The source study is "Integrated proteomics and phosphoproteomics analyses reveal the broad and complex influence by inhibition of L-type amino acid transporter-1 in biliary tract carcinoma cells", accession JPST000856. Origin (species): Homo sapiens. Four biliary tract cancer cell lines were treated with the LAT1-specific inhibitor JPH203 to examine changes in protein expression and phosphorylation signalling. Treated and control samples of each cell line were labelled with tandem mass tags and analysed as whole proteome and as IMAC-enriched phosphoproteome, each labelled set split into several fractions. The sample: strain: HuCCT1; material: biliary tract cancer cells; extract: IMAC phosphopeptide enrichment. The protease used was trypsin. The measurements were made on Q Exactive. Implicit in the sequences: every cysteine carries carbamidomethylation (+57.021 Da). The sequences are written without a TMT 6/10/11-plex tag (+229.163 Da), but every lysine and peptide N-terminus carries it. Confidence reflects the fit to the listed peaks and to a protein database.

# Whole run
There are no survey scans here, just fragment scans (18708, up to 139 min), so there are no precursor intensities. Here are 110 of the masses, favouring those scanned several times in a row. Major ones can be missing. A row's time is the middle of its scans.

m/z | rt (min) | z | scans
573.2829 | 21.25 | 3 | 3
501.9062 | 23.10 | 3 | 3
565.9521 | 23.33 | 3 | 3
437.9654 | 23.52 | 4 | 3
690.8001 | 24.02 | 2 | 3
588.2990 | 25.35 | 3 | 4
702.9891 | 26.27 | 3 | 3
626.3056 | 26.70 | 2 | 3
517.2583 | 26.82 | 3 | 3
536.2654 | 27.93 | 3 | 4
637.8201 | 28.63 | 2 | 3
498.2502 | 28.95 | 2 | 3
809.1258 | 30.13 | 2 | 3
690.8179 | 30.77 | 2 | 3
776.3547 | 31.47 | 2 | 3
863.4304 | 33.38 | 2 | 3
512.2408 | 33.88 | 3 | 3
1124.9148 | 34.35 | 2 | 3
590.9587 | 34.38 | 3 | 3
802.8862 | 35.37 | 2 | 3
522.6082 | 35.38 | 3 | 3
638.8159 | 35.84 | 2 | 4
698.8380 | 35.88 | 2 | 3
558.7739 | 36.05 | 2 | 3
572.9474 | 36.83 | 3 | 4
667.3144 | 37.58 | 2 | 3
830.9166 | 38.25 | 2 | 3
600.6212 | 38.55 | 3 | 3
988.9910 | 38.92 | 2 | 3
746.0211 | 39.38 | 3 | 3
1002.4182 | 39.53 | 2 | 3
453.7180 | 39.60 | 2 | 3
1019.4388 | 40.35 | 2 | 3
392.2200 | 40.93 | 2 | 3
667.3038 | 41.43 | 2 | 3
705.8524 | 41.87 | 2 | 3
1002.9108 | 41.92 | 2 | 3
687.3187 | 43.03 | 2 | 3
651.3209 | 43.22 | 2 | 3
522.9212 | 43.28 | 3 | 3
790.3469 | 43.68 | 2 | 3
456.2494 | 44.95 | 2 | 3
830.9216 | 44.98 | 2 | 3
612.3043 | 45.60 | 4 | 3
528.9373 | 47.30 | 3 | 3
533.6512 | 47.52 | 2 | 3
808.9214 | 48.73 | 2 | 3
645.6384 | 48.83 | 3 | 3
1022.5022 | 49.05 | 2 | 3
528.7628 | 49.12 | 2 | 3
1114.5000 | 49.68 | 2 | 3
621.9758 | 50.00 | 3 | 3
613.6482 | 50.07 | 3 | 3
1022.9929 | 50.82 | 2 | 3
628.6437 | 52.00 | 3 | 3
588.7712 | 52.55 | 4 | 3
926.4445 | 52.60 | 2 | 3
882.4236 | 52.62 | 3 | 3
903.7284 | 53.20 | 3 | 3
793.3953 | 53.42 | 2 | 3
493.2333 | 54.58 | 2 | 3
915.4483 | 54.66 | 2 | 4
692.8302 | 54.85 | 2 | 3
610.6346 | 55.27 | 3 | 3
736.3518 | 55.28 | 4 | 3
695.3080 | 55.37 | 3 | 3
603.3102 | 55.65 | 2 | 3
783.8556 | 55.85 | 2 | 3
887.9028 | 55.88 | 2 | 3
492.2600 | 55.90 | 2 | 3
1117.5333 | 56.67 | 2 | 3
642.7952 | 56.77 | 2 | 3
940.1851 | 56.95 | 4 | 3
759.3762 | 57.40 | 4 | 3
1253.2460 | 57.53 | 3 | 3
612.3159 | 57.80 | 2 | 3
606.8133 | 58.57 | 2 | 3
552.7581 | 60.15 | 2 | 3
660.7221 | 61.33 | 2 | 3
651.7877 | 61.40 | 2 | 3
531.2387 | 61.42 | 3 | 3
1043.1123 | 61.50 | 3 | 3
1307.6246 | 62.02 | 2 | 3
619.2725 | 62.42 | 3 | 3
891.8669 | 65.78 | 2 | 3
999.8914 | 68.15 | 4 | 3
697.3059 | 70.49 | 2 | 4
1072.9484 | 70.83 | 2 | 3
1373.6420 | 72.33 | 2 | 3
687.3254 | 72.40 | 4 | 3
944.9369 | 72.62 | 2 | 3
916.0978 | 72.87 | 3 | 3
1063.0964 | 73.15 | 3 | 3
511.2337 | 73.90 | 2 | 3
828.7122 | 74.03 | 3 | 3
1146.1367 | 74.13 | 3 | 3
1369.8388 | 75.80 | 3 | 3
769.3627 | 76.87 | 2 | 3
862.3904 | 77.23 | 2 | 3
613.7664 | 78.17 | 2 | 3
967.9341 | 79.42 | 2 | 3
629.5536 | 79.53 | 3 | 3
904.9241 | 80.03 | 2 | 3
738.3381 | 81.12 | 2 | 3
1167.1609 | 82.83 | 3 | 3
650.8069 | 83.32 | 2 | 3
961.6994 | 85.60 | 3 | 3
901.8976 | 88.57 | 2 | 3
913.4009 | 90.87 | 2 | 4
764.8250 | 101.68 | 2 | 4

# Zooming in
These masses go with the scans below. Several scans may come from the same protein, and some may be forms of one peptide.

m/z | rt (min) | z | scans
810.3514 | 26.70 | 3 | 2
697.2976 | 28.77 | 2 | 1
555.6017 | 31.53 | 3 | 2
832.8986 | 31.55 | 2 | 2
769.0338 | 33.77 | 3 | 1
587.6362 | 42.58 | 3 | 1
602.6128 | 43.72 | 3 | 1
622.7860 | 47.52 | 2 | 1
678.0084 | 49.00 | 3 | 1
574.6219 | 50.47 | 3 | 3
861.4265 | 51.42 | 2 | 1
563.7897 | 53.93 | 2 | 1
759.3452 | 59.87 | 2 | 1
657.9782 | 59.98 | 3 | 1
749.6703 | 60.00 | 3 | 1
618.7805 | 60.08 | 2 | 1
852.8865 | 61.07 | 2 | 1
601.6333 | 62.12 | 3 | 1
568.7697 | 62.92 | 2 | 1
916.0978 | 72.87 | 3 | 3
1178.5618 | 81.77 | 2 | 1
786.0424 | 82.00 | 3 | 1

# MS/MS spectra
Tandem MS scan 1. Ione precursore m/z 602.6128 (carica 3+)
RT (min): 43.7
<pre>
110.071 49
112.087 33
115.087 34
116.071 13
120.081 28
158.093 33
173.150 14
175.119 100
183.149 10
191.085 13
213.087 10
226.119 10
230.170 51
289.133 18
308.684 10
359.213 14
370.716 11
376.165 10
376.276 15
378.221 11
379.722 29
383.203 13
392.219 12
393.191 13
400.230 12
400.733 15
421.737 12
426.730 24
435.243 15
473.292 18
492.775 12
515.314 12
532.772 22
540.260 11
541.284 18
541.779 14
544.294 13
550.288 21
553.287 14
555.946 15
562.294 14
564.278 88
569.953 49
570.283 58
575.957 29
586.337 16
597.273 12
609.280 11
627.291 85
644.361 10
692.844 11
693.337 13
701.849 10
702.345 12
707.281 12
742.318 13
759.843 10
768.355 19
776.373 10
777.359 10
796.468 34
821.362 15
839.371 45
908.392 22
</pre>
Proposed peptides:
1. ERERS(+79.97)PDSFSMR (confidence 99%)
Annotation:
175.119  y1
627.291  y5
570.283  p-98^3 M+1
230.170  tag ion
569.953  p-98^3
839.371  y7
158.093  y1-17
112.087  R-17 immonium
120.081  F immonium
908.392  y8-98
541.284  b7-98^2
289.133  y2-17
821.362  y7-18
435.243  b5-98^2
400.733  b4^2
359.213  b1
393.191  y3
742.318  y6
515.314  b2
597.273  y10-98^2
392.219  b4-17^2
702.345  b10-98^2 M+1
540.260  y4
609.280  y5-18
213.087  int(PD)
644.361  b3
701.849  b10-98^2
376.165  y3-17

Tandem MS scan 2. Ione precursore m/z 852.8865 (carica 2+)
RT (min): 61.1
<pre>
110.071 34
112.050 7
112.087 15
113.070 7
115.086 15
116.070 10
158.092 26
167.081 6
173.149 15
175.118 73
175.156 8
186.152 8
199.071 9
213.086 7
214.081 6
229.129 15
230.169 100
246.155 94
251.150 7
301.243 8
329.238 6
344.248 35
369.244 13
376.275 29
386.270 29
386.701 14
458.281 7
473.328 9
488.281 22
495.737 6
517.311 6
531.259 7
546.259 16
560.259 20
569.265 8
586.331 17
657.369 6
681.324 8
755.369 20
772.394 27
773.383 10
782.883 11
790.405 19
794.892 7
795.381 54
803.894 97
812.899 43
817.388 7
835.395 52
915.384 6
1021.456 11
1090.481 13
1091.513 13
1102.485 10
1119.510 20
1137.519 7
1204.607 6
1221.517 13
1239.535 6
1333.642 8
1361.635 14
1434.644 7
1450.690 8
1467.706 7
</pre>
Proposed peptides:
1. RMS(+79.97)ADMSEIEAR (confidence 99%)
Annotation:
230.169  tag ion
803.894  p-98^2
246.155  y2
175.118  y1
835.395  y7
386.270  b1
772.394  b5-98
158.092  y1-17
488.281  y4
560.259  b8-98^2
1119.510  b8-98
586.331  b3-98
229.129  y2-17
112.087  R-17 immonium
1361.635  b10-98
1221.517  y11-98
1090.481  y10-98
1021.456  y9
681.324  b10-98^2
817.388  y7-18
657.369  b4-98
495.737  b7-98^2
517.311  b2

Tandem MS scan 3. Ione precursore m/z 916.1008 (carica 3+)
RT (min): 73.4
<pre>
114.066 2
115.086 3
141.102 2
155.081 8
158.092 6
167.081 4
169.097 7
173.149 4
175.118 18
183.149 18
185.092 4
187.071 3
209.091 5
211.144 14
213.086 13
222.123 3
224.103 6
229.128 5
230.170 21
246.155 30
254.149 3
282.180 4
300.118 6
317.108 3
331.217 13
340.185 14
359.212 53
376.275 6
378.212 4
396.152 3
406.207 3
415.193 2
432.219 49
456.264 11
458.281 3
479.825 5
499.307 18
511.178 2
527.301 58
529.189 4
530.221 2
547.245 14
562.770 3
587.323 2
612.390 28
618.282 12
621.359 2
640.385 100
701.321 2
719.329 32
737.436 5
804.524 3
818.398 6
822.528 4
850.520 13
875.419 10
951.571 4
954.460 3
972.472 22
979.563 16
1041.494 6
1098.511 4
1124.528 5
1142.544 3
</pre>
Proposed peptides: no confident match

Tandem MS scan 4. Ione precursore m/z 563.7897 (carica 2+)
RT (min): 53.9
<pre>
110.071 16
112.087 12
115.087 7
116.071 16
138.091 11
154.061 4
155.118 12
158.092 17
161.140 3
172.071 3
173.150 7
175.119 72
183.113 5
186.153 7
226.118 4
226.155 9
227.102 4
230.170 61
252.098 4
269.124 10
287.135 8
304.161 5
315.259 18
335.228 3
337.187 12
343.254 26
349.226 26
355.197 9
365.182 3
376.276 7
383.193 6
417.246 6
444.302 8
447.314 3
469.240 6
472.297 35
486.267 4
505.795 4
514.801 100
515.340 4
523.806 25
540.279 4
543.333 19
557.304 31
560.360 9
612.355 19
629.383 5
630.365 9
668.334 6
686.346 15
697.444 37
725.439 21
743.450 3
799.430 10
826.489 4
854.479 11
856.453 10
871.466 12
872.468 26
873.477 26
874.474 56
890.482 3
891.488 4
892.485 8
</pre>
Proposed peptides:
1. LEAS(+79.97)IER (confidence 80%)
2. IEAS(+79.97)LER (confidence 15%)
I/L variants: identical fragment masses.
Annotation, assuming the first:
514.801  p-98^2
175.119  y1
230.170  tag ion
472.297  b2
557.304  y5-98
343.254  b1
725.439  b5-98
543.333  b3
612.355  b4-98
315.259  a1
158.092  y1-17
686.346  y6-98
112.087  R-17 immonium
854.479  b6-98
444.302  a2
287.135  y2-17
417.246  y3
304.161  y2
515.340  a3
486.267  y4-98

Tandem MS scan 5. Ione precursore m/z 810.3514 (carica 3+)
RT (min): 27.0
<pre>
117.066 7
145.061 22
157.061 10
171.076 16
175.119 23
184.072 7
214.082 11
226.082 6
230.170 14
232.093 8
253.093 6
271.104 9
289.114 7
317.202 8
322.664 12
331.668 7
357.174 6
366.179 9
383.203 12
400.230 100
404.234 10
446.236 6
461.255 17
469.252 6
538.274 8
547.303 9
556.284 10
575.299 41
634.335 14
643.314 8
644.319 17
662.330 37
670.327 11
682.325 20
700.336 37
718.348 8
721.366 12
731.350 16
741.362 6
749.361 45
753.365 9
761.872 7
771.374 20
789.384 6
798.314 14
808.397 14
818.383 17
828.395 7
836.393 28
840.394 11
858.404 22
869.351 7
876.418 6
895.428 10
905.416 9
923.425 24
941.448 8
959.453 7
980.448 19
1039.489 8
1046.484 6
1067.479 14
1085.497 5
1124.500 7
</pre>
Proposed peptides: unidentified

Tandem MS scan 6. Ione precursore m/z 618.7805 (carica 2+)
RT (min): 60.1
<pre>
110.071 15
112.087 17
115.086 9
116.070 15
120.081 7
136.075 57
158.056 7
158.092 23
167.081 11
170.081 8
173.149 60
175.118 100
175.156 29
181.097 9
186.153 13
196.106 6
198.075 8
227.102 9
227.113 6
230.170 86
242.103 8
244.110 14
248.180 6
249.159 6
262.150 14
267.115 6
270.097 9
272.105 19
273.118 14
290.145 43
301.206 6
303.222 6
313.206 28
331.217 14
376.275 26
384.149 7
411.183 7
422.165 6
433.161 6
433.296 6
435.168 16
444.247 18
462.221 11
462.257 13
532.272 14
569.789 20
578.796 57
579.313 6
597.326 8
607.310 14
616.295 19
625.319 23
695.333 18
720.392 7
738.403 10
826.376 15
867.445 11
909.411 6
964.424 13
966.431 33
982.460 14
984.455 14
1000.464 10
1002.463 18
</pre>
Proposed peptides:
1. T(+79.97)MYLEDR (confidence 99%)
Annotation:
175.118  y1
230.170  tag ion
136.075  Y immonium
290.145  y2
158.092  y1-17
569.789  p-98^2
695.333  y5
444.247  b2-98
112.087  R-17 immonium
826.376  y6
532.272  y4
273.118  y2-17
607.310  b3-98
720.392  b4-98
411.183  b1

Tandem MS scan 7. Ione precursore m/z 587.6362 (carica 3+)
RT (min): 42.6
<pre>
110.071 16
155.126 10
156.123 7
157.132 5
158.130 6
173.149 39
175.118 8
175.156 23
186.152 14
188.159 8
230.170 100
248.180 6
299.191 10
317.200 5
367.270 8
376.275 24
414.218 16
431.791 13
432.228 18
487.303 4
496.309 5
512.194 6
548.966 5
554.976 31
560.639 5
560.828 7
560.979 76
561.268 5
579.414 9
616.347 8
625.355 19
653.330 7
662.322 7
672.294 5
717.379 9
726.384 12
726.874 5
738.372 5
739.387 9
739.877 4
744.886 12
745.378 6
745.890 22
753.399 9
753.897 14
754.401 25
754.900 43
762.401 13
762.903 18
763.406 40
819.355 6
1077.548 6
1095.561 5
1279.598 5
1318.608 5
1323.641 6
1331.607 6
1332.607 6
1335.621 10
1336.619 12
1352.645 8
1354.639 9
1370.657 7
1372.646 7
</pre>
Proposed peptides:
1. S(+79.97)DEEEEKK (confidence 99%)
Annotation:
230.170  tag ion
554.976  p-98^3
376.275  y1
625.355  y6^2
414.218  b2-98
431.791  y3^2
616.347  y6-18^2
367.270  y2^2
560.828  y5^2
512.194  b2
496.309  y4^2
487.303  y4-18^2

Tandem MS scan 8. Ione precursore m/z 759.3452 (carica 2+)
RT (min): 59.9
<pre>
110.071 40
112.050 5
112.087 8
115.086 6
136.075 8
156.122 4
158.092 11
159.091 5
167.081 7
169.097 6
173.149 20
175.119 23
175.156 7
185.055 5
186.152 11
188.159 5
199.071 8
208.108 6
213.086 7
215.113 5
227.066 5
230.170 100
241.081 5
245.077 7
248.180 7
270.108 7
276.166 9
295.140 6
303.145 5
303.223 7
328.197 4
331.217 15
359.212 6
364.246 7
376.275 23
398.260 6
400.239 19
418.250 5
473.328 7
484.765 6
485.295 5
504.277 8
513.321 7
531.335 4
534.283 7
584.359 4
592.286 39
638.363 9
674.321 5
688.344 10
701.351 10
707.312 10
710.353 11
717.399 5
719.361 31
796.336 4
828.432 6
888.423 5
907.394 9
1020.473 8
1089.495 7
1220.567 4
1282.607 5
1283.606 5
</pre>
Proposed peptides:
1. TS(+79.97)LAEDSCLGR (confidence 99%)
Annotation:
230.170  tag ion
592.286  y5
175.119  y1
400.239  b2-98
331.217  b1
158.092  y1-17
710.353  p-98^2
707.312  y6
907.394  y8
112.087  R-17 immonium
1020.473  y9
513.321  b3-98
1089.495  y10-98
303.223  a1
828.432  b6-98
215.113  y2-17
328.197  y3-17
584.359  b4-98

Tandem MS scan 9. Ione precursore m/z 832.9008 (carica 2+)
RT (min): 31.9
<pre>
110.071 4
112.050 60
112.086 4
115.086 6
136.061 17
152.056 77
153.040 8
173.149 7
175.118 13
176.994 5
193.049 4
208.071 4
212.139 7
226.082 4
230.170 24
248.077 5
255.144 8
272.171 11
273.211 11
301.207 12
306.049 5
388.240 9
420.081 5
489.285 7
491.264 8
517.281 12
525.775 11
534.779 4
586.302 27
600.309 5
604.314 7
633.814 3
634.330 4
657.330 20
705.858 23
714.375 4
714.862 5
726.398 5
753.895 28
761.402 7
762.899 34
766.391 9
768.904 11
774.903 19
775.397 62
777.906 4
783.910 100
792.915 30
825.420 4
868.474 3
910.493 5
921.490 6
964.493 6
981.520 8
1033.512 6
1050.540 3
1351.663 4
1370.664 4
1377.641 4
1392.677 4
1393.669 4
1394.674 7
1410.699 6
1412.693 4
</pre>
Proposed peptides:
1. ASES(+79.97)PARGPSGSPR (confidence 99%)
Annotation:
783.910  p-98^2
586.302  b4-98
230.170  tag ion
657.330  y7
175.118  y1
517.281  b3
301.207  b1
272.171  y2
273.211  a1
525.775  y11-98^2
388.240  b2
981.520  y10
255.144  y2-17
491.264  y10^2
489.285  a3
964.493  y10-17
600.309  y6
910.493  b7-98
112.086  R-17 immonium
633.814  y13-98^2
1050.540  y11-98

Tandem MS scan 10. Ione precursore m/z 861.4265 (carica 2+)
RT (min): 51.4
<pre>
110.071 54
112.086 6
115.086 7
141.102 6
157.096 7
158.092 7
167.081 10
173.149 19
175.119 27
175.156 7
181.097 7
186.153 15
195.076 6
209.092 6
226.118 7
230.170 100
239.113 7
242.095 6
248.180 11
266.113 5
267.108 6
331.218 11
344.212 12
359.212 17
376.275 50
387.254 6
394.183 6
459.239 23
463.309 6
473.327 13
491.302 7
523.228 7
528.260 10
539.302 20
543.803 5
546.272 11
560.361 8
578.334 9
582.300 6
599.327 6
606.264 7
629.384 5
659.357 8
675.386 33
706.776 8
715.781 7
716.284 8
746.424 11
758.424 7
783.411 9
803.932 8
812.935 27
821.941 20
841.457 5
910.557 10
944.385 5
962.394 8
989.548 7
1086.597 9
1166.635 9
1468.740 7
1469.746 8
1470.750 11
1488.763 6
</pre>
Proposed peptides:
1. NDSLVT(+79.97)PSPQQAR (confidence 98%)
Annotation:
230.170  tag ion
175.119  y1
459.239  b2
344.212  b1
546.272  b3
528.260  b3-18
783.411  y7
659.357  b4
758.424  b5
158.092  y1-17
599.327  y5
582.300  y5-17
112.086  R-17 immonium
841.457  b6-98

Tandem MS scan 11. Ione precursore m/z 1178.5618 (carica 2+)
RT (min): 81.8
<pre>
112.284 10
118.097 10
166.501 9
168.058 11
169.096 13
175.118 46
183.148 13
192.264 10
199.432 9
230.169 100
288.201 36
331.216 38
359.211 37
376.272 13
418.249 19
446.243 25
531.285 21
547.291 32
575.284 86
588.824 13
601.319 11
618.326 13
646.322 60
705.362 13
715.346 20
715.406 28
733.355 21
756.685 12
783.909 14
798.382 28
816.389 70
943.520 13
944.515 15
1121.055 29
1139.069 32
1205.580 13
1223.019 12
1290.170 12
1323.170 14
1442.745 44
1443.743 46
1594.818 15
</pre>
Proposed peptides:
1. ESEAST(+79.97)PTATEVEALGGELR (confidence 98%)
Annotation:
230.169  tag ion
575.284  b3
816.389  b6-98
646.322  b4
175.118  y1
1443.743  y14 M+1
1442.745  y14
331.216  a1
359.211  b1
288.201  y2
547.291  a3
715.406  y7
446.243  b2
531.285  y5
733.355  b5
715.346  b5-18
418.249  a2
618.326  a4
705.362  a5
943.520  y9

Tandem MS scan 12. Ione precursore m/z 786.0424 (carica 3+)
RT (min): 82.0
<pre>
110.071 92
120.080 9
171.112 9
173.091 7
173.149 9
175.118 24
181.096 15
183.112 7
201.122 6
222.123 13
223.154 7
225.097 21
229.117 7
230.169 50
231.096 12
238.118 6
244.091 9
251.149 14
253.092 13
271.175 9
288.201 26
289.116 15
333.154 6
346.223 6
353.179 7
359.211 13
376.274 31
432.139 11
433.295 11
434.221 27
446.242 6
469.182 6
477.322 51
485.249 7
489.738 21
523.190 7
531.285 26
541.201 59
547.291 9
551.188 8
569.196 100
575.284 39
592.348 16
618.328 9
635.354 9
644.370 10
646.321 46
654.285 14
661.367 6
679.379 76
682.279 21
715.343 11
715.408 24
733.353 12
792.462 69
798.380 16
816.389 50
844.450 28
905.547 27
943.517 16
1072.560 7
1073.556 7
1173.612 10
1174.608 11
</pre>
Same neutral mass as scan 11, at another charge and at about the same time. The peaks in common include scan 11's b3, b4, b5, y1, y2, y5, y7 and y9.
Proposed peptides:
1. ESEAST(+79.97)PTATEVEALGGELR (confidence 90%)
2. ESEASTPT(+79.97)ATEVEALGGELR (confidence 5%)
Localization is not certain.
Annotation, assuming the first:
816.389  b6-98
230.169  tag ion
646.321  b4
575.284  b3
844.450  y8
531.285  y5
288.201  y2
175.118  y1
715.408  y7
943.517  y9
359.211  b1
733.353  b5
715.343  b5-18
1174.608  y11 M+1
1173.612  y11
644.370  y6
547.291  a3
244.091  int(GGE)
618.328  a4
271.175  y2-17
1073.556  y10 M+1
1072.560  y10
446.242  b2

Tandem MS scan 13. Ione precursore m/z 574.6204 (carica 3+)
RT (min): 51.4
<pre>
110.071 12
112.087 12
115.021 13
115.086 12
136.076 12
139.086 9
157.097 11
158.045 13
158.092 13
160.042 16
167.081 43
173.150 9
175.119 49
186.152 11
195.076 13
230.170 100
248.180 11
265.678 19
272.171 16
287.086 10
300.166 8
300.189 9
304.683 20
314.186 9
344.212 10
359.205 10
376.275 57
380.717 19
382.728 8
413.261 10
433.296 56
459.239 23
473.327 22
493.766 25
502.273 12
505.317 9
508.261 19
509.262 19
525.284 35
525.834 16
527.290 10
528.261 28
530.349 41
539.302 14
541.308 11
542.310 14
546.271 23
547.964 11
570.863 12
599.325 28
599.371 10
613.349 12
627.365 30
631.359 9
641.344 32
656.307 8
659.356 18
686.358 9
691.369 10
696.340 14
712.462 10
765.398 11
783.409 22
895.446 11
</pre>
Same neutral mass as scan 10, at another charge and at about the same time. Shared peaks include that scan's b1, b2, b3, b4, y1, y5 and y7.
Proposed peptides:
1. NDSLVT(+79.97)PSPQQAR (confidence 99%)
Annotation:
230.170  tag ion
175.119  y1
641.344  b4-18
599.325  y5
528.261  b3-18
459.239  b2
546.271  b3
783.409  y7
659.356  b4
158.092  y1-17
112.087  R-17 immonium
502.273  y4
765.398  y7-18
344.212  b1
686.358  y6
300.189  int(SLV)
631.359  a4
300.166  y5^2

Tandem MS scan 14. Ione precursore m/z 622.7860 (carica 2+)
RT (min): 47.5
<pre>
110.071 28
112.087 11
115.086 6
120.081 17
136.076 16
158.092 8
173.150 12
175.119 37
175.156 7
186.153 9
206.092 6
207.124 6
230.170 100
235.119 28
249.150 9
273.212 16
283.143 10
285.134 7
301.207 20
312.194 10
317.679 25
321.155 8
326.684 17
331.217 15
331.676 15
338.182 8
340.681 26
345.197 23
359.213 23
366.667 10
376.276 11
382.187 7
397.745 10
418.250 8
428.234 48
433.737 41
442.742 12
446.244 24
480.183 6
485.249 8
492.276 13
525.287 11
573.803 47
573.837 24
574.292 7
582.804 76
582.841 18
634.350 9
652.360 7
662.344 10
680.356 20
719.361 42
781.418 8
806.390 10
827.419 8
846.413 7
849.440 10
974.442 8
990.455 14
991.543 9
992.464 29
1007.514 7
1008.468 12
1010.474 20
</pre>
Proposed peptides:
1. ES(+79.97)PHFYR (confidence 99%)
Annotation:
230.170  tag ion
428.234  b2-98
573.803  p-98^2
719.361  y5
175.119  y1
110.071  H immonium
359.213  b1
120.081  F immonium
136.076  Y immonium
331.676  b4-98^2
331.217  a1
112.087  R-17 immonium
525.287  b3-98
662.344  b4-98
158.092  y1-17
485.249  y3
338.182  y2
321.155  y2-17
382.187  int(PHF)

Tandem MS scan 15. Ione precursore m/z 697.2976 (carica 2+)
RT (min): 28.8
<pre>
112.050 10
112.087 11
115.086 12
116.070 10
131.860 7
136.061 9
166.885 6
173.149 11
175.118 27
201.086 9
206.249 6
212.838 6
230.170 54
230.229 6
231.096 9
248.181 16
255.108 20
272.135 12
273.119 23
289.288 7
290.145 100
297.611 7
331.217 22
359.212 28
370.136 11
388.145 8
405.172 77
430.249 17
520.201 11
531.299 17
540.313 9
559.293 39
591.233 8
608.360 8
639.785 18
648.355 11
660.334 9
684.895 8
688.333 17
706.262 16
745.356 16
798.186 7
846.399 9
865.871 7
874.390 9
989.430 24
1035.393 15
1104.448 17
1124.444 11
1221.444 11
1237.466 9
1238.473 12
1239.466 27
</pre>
Proposed peptides: none found

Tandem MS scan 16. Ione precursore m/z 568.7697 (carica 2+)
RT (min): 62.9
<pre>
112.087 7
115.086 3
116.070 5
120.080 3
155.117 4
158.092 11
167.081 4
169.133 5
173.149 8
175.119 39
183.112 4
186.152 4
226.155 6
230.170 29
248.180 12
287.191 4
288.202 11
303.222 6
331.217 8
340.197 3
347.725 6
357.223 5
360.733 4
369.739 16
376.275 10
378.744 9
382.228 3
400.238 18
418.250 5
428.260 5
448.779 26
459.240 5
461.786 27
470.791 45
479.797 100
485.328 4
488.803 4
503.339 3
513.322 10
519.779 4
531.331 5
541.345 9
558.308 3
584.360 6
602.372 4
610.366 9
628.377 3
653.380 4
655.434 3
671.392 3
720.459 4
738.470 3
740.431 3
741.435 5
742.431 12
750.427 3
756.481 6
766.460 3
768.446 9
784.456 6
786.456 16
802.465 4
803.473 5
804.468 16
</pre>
Proposed peptides:
1. TS(+79.97)LAS(+79.97)LR (confidence 70%)
2. T(+79.97)SLAS(+79.97)LR (confidence 20%)
3. TS(+79.97)IAS(+79.97)LR (confidence 10%)
Annotation, assuming the first:
175.119  y1
230.170  tag ion
400.238  b2-98
158.092  y1-17
288.202  y2
513.322  b3-98
541.345  y5-98
331.217  b1
112.087  R-17 immonium
303.222  a1
584.360  b4-98
428.260  y4-98
357.223  y3-98
519.779  p-98^2

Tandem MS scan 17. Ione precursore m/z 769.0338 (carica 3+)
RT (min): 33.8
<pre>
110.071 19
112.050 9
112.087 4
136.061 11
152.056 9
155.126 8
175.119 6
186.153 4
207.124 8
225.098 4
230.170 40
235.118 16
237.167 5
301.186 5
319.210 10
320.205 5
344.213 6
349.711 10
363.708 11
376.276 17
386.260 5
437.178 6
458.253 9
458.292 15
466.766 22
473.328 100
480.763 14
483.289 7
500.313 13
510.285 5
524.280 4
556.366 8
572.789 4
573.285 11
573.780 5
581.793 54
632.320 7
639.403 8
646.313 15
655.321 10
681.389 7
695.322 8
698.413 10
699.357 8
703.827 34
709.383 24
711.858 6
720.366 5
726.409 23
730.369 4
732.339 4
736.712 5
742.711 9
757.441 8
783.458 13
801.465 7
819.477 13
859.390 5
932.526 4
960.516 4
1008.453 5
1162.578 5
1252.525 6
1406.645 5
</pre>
Proposed peptides: no confident match

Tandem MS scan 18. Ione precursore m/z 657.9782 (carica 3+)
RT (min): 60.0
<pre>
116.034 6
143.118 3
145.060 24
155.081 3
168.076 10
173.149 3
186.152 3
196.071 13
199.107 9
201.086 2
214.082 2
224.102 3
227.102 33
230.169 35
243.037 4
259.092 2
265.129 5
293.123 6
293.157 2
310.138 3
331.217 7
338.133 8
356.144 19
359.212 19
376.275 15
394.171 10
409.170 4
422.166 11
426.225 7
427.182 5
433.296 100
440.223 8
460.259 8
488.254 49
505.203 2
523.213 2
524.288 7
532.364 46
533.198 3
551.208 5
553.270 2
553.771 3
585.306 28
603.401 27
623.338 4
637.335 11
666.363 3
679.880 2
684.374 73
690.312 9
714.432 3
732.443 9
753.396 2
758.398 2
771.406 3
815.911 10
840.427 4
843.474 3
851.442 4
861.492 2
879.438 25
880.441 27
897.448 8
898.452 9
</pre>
Proposed peptides:
1. ESEDKPEIEDVGS(+79.97) (confidence 75%)
2. other (confidence 25%)
Annotation:
230.169  tag ion
145.060  y2-98
359.212  b1
637.335  b7^2
815.911  b10^2
690.312  b4
524.288  b5^2
331.217  a1
243.037  y2
758.398  b9^2

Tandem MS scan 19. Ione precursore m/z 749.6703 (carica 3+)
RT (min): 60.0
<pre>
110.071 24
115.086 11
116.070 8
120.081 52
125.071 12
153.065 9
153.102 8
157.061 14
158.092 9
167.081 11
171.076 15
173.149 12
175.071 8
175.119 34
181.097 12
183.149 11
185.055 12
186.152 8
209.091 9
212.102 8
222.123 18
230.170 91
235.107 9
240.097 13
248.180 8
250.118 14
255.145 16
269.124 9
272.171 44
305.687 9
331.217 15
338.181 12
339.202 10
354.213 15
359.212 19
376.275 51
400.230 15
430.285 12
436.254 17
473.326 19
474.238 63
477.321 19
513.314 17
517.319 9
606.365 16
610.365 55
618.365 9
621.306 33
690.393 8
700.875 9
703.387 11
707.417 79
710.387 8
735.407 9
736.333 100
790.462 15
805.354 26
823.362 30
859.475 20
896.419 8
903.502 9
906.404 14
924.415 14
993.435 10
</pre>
Proposed peptides:
1. EDFDSTSSSSST(+79.97)PPLQPR (confidence 75%)
2. EDFDSTSSSSS(+79.97)TPPLQPR (confidence 10%)
3. EDFDSTSSSS(+79.97)STPPLQPR (confidence 5%)
Localization is not certain.
Annotation, assuming the first:
736.333  b4
230.170  tag ion
707.417  y6
474.238  b2
610.365  y5
120.081  F immonium
272.171  y2
175.119  y1
621.306  b3
823.362  b5
805.354  b5-18
359.212  b1
513.314  y4
436.254  int(PPLQ)
255.145  y2-17
790.462  y7-98
354.213  y6^2
400.230  y3
331.217  a1
906.404  b6-18
157.061  int(SS-18)
924.415  b6
993.435  b7-18
339.202  int(PLQ)
158.092  y1-17
305.687  y5^2
896.419  a6
175.071  int(SS)
690.393  y6-17

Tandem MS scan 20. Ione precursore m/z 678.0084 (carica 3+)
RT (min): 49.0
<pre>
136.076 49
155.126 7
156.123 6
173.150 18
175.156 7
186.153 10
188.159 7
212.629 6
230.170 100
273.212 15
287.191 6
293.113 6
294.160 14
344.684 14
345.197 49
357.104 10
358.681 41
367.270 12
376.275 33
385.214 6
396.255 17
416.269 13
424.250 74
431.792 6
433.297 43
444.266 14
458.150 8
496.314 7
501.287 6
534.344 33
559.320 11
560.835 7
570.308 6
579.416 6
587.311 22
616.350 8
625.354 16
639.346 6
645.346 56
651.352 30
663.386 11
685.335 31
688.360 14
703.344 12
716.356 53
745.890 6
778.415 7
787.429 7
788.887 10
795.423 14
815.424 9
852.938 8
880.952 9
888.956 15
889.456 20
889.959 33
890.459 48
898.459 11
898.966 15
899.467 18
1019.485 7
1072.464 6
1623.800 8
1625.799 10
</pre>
Compared with scan 7, the neutral mass is about 271.12 Da heavier. Shared peaks include that scan's y1, y2^2, y3^2, y4^2, y5^2 and y6^2.
Proposed peptides:
1. DVGS(+79.97)DEEEEKK (confidence 99%)
Annotation:
230.170  tag ion
645.346  p-98^3
345.197  b1
376.275  y1
685.335  b5-98
625.354  y6^2
444.266  b2
795.423  y10-98^2
416.269  a2
367.270  y2^2
616.350  y6-18^2
496.314  y4^2
560.835  y5^2
745.890  y9-98^2
1072.464  b8-98
570.308  b4-98
431.792  y3^2
501.287  b3

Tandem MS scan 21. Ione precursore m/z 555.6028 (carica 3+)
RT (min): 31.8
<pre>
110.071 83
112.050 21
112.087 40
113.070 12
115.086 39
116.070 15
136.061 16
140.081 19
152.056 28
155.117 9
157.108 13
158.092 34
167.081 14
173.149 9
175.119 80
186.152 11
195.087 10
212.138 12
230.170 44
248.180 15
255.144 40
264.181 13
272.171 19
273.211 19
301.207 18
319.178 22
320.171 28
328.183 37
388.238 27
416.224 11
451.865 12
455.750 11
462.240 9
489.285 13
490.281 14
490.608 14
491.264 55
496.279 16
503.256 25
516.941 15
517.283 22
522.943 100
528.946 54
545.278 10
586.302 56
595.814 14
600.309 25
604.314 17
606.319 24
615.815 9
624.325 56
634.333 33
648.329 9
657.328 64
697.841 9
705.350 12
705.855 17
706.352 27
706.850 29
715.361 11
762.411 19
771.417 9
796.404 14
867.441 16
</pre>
The same neutral mass as scan 9, in a different charge state and at about the same time. Recurring here: that scan's b1, b2, b3, y1, y2, y6, y7 and y10^2.
Proposed peptides:
1. ASES(+79.97)PARGPSGSPR (confidence 99%)
Annotation:
522.943  p-98^3
175.119  y1
657.328  y7
586.302  b4-98
491.264  y10^2
230.170  tag ion
255.144  y2-17
112.087  R-17 immonium
158.092  y1-17
388.238  b2
600.309  y6
503.256  y5
517.283  b3
273.211  a1
272.171  y2
301.207  b1
867.441  y9-17
796.404  y8-17
489.285  a3
157.108  y1-18
455.750  b7-98^2
416.224  y4
648.329  b12-98^2

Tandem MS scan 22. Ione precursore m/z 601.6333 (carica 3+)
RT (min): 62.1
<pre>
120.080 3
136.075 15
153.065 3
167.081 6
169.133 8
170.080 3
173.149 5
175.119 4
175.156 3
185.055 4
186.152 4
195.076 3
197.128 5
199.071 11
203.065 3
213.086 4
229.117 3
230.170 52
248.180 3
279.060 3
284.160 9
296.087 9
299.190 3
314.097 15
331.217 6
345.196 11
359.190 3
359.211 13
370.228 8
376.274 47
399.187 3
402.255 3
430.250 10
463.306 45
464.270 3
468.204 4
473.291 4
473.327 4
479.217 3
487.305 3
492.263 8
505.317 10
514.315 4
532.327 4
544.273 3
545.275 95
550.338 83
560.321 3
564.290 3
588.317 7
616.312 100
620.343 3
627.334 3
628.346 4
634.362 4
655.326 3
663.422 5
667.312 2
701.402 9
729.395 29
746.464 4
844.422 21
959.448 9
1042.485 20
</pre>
Proposed peptides:
1. EADAIDDT(+79.97)LSSK (confidence 99%)
Annotation:
616.312  b4
545.275  b3
550.338  y3
230.170  tag ion
376.274  y1
463.306  y2
729.395  b5
844.422  b6
1042.485  b8-98
359.211  b1
430.250  b2
959.448  b7
701.402  a5
588.317  a4
331.217  a1
663.422  y4
532.327  y3-18
746.464  y5-98
229.117  int(ID)
402.255  a2

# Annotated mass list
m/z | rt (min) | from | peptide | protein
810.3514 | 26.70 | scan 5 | not assigned | -
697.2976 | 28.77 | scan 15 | not assigned | -
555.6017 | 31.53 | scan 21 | ASES(+79.97)PARGPSGSPR | DYNC1LI2
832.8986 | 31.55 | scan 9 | ASES(+79.97)PARGPSGSPR | DYNC1LI2
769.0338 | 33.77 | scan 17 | not assigned | -
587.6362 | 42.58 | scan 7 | S(+79.97)DEEEEKK | HSP90AA1 (or a close relative)
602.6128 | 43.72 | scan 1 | ERERS(+79.97)PDSFSMR | RPGR
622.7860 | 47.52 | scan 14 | ES(+79.97)PHFYR | JPH1
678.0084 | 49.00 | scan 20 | DVGS(+79.97)DEEEEKK | HSP90AA1 (or a close relative)
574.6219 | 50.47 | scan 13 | NDSLVT(+79.97)PSPQQAR | a variant or close relative of MFF
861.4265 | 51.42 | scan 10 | NDSLVT(+79.97)PSPQQAR | a variant or close relative of MFF
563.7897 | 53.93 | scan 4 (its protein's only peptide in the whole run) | LEAS(+79.97)IER (I or L uncertain) | GNG12 (or a close relative) (rests on one peptide)
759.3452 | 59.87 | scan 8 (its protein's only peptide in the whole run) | TS(+79.97)LAEDSCLGR | NFATC2 (rests on one peptide)
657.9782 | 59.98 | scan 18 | ESEDKPEIEDVGS(+79.97) (uncertain) | HSP90AA1, if the peptide is right
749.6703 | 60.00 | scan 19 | EDFDSTSSSSST(+79.97)PPLQPR (site uncertain) | CUL4B
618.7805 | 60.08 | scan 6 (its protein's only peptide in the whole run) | T(+79.97)MYLEDR | RAB6A (or a close relative) (rests on one peptide)
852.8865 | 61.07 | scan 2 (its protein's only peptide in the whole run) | RMS(+79.97)ADMSEIEAR | MAP3K7 (rests on one peptide)
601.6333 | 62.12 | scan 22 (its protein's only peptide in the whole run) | EADAIDDT(+79.97)LSSK | DAAM1 (rests on one peptide)
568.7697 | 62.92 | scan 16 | TS(+79.97)LAS(+79.97)LR (site uncertain) | JPH1 (or a close relative)
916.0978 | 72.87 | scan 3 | not assigned | -
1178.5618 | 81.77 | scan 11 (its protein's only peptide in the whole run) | ESEAST(+79.97)PTATEVEALGGELR | FRMD5 (rests on one peptide)
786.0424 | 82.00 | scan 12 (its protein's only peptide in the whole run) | ESEAST(+79.97)PTATEVEALGGELR (site uncertain) | FRMD5 (rests on one peptide)

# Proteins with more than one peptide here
- Scans 7 and 20: 2 peptides of Heat shock protein HSP 90-alpha (HSP90AA1, P07900). These scans cover residues 260-270 of its 732 residues. Each could also come from a close relative. Scan 18 may belong here too.
- Scans 14 and 16: 2 peptides of Junctophilin-1 (JPH1, Q9HDC5). These scans cover residues 161-167 and 451-457 of its 661 residues. 1 of the peptides could also come from a close relative.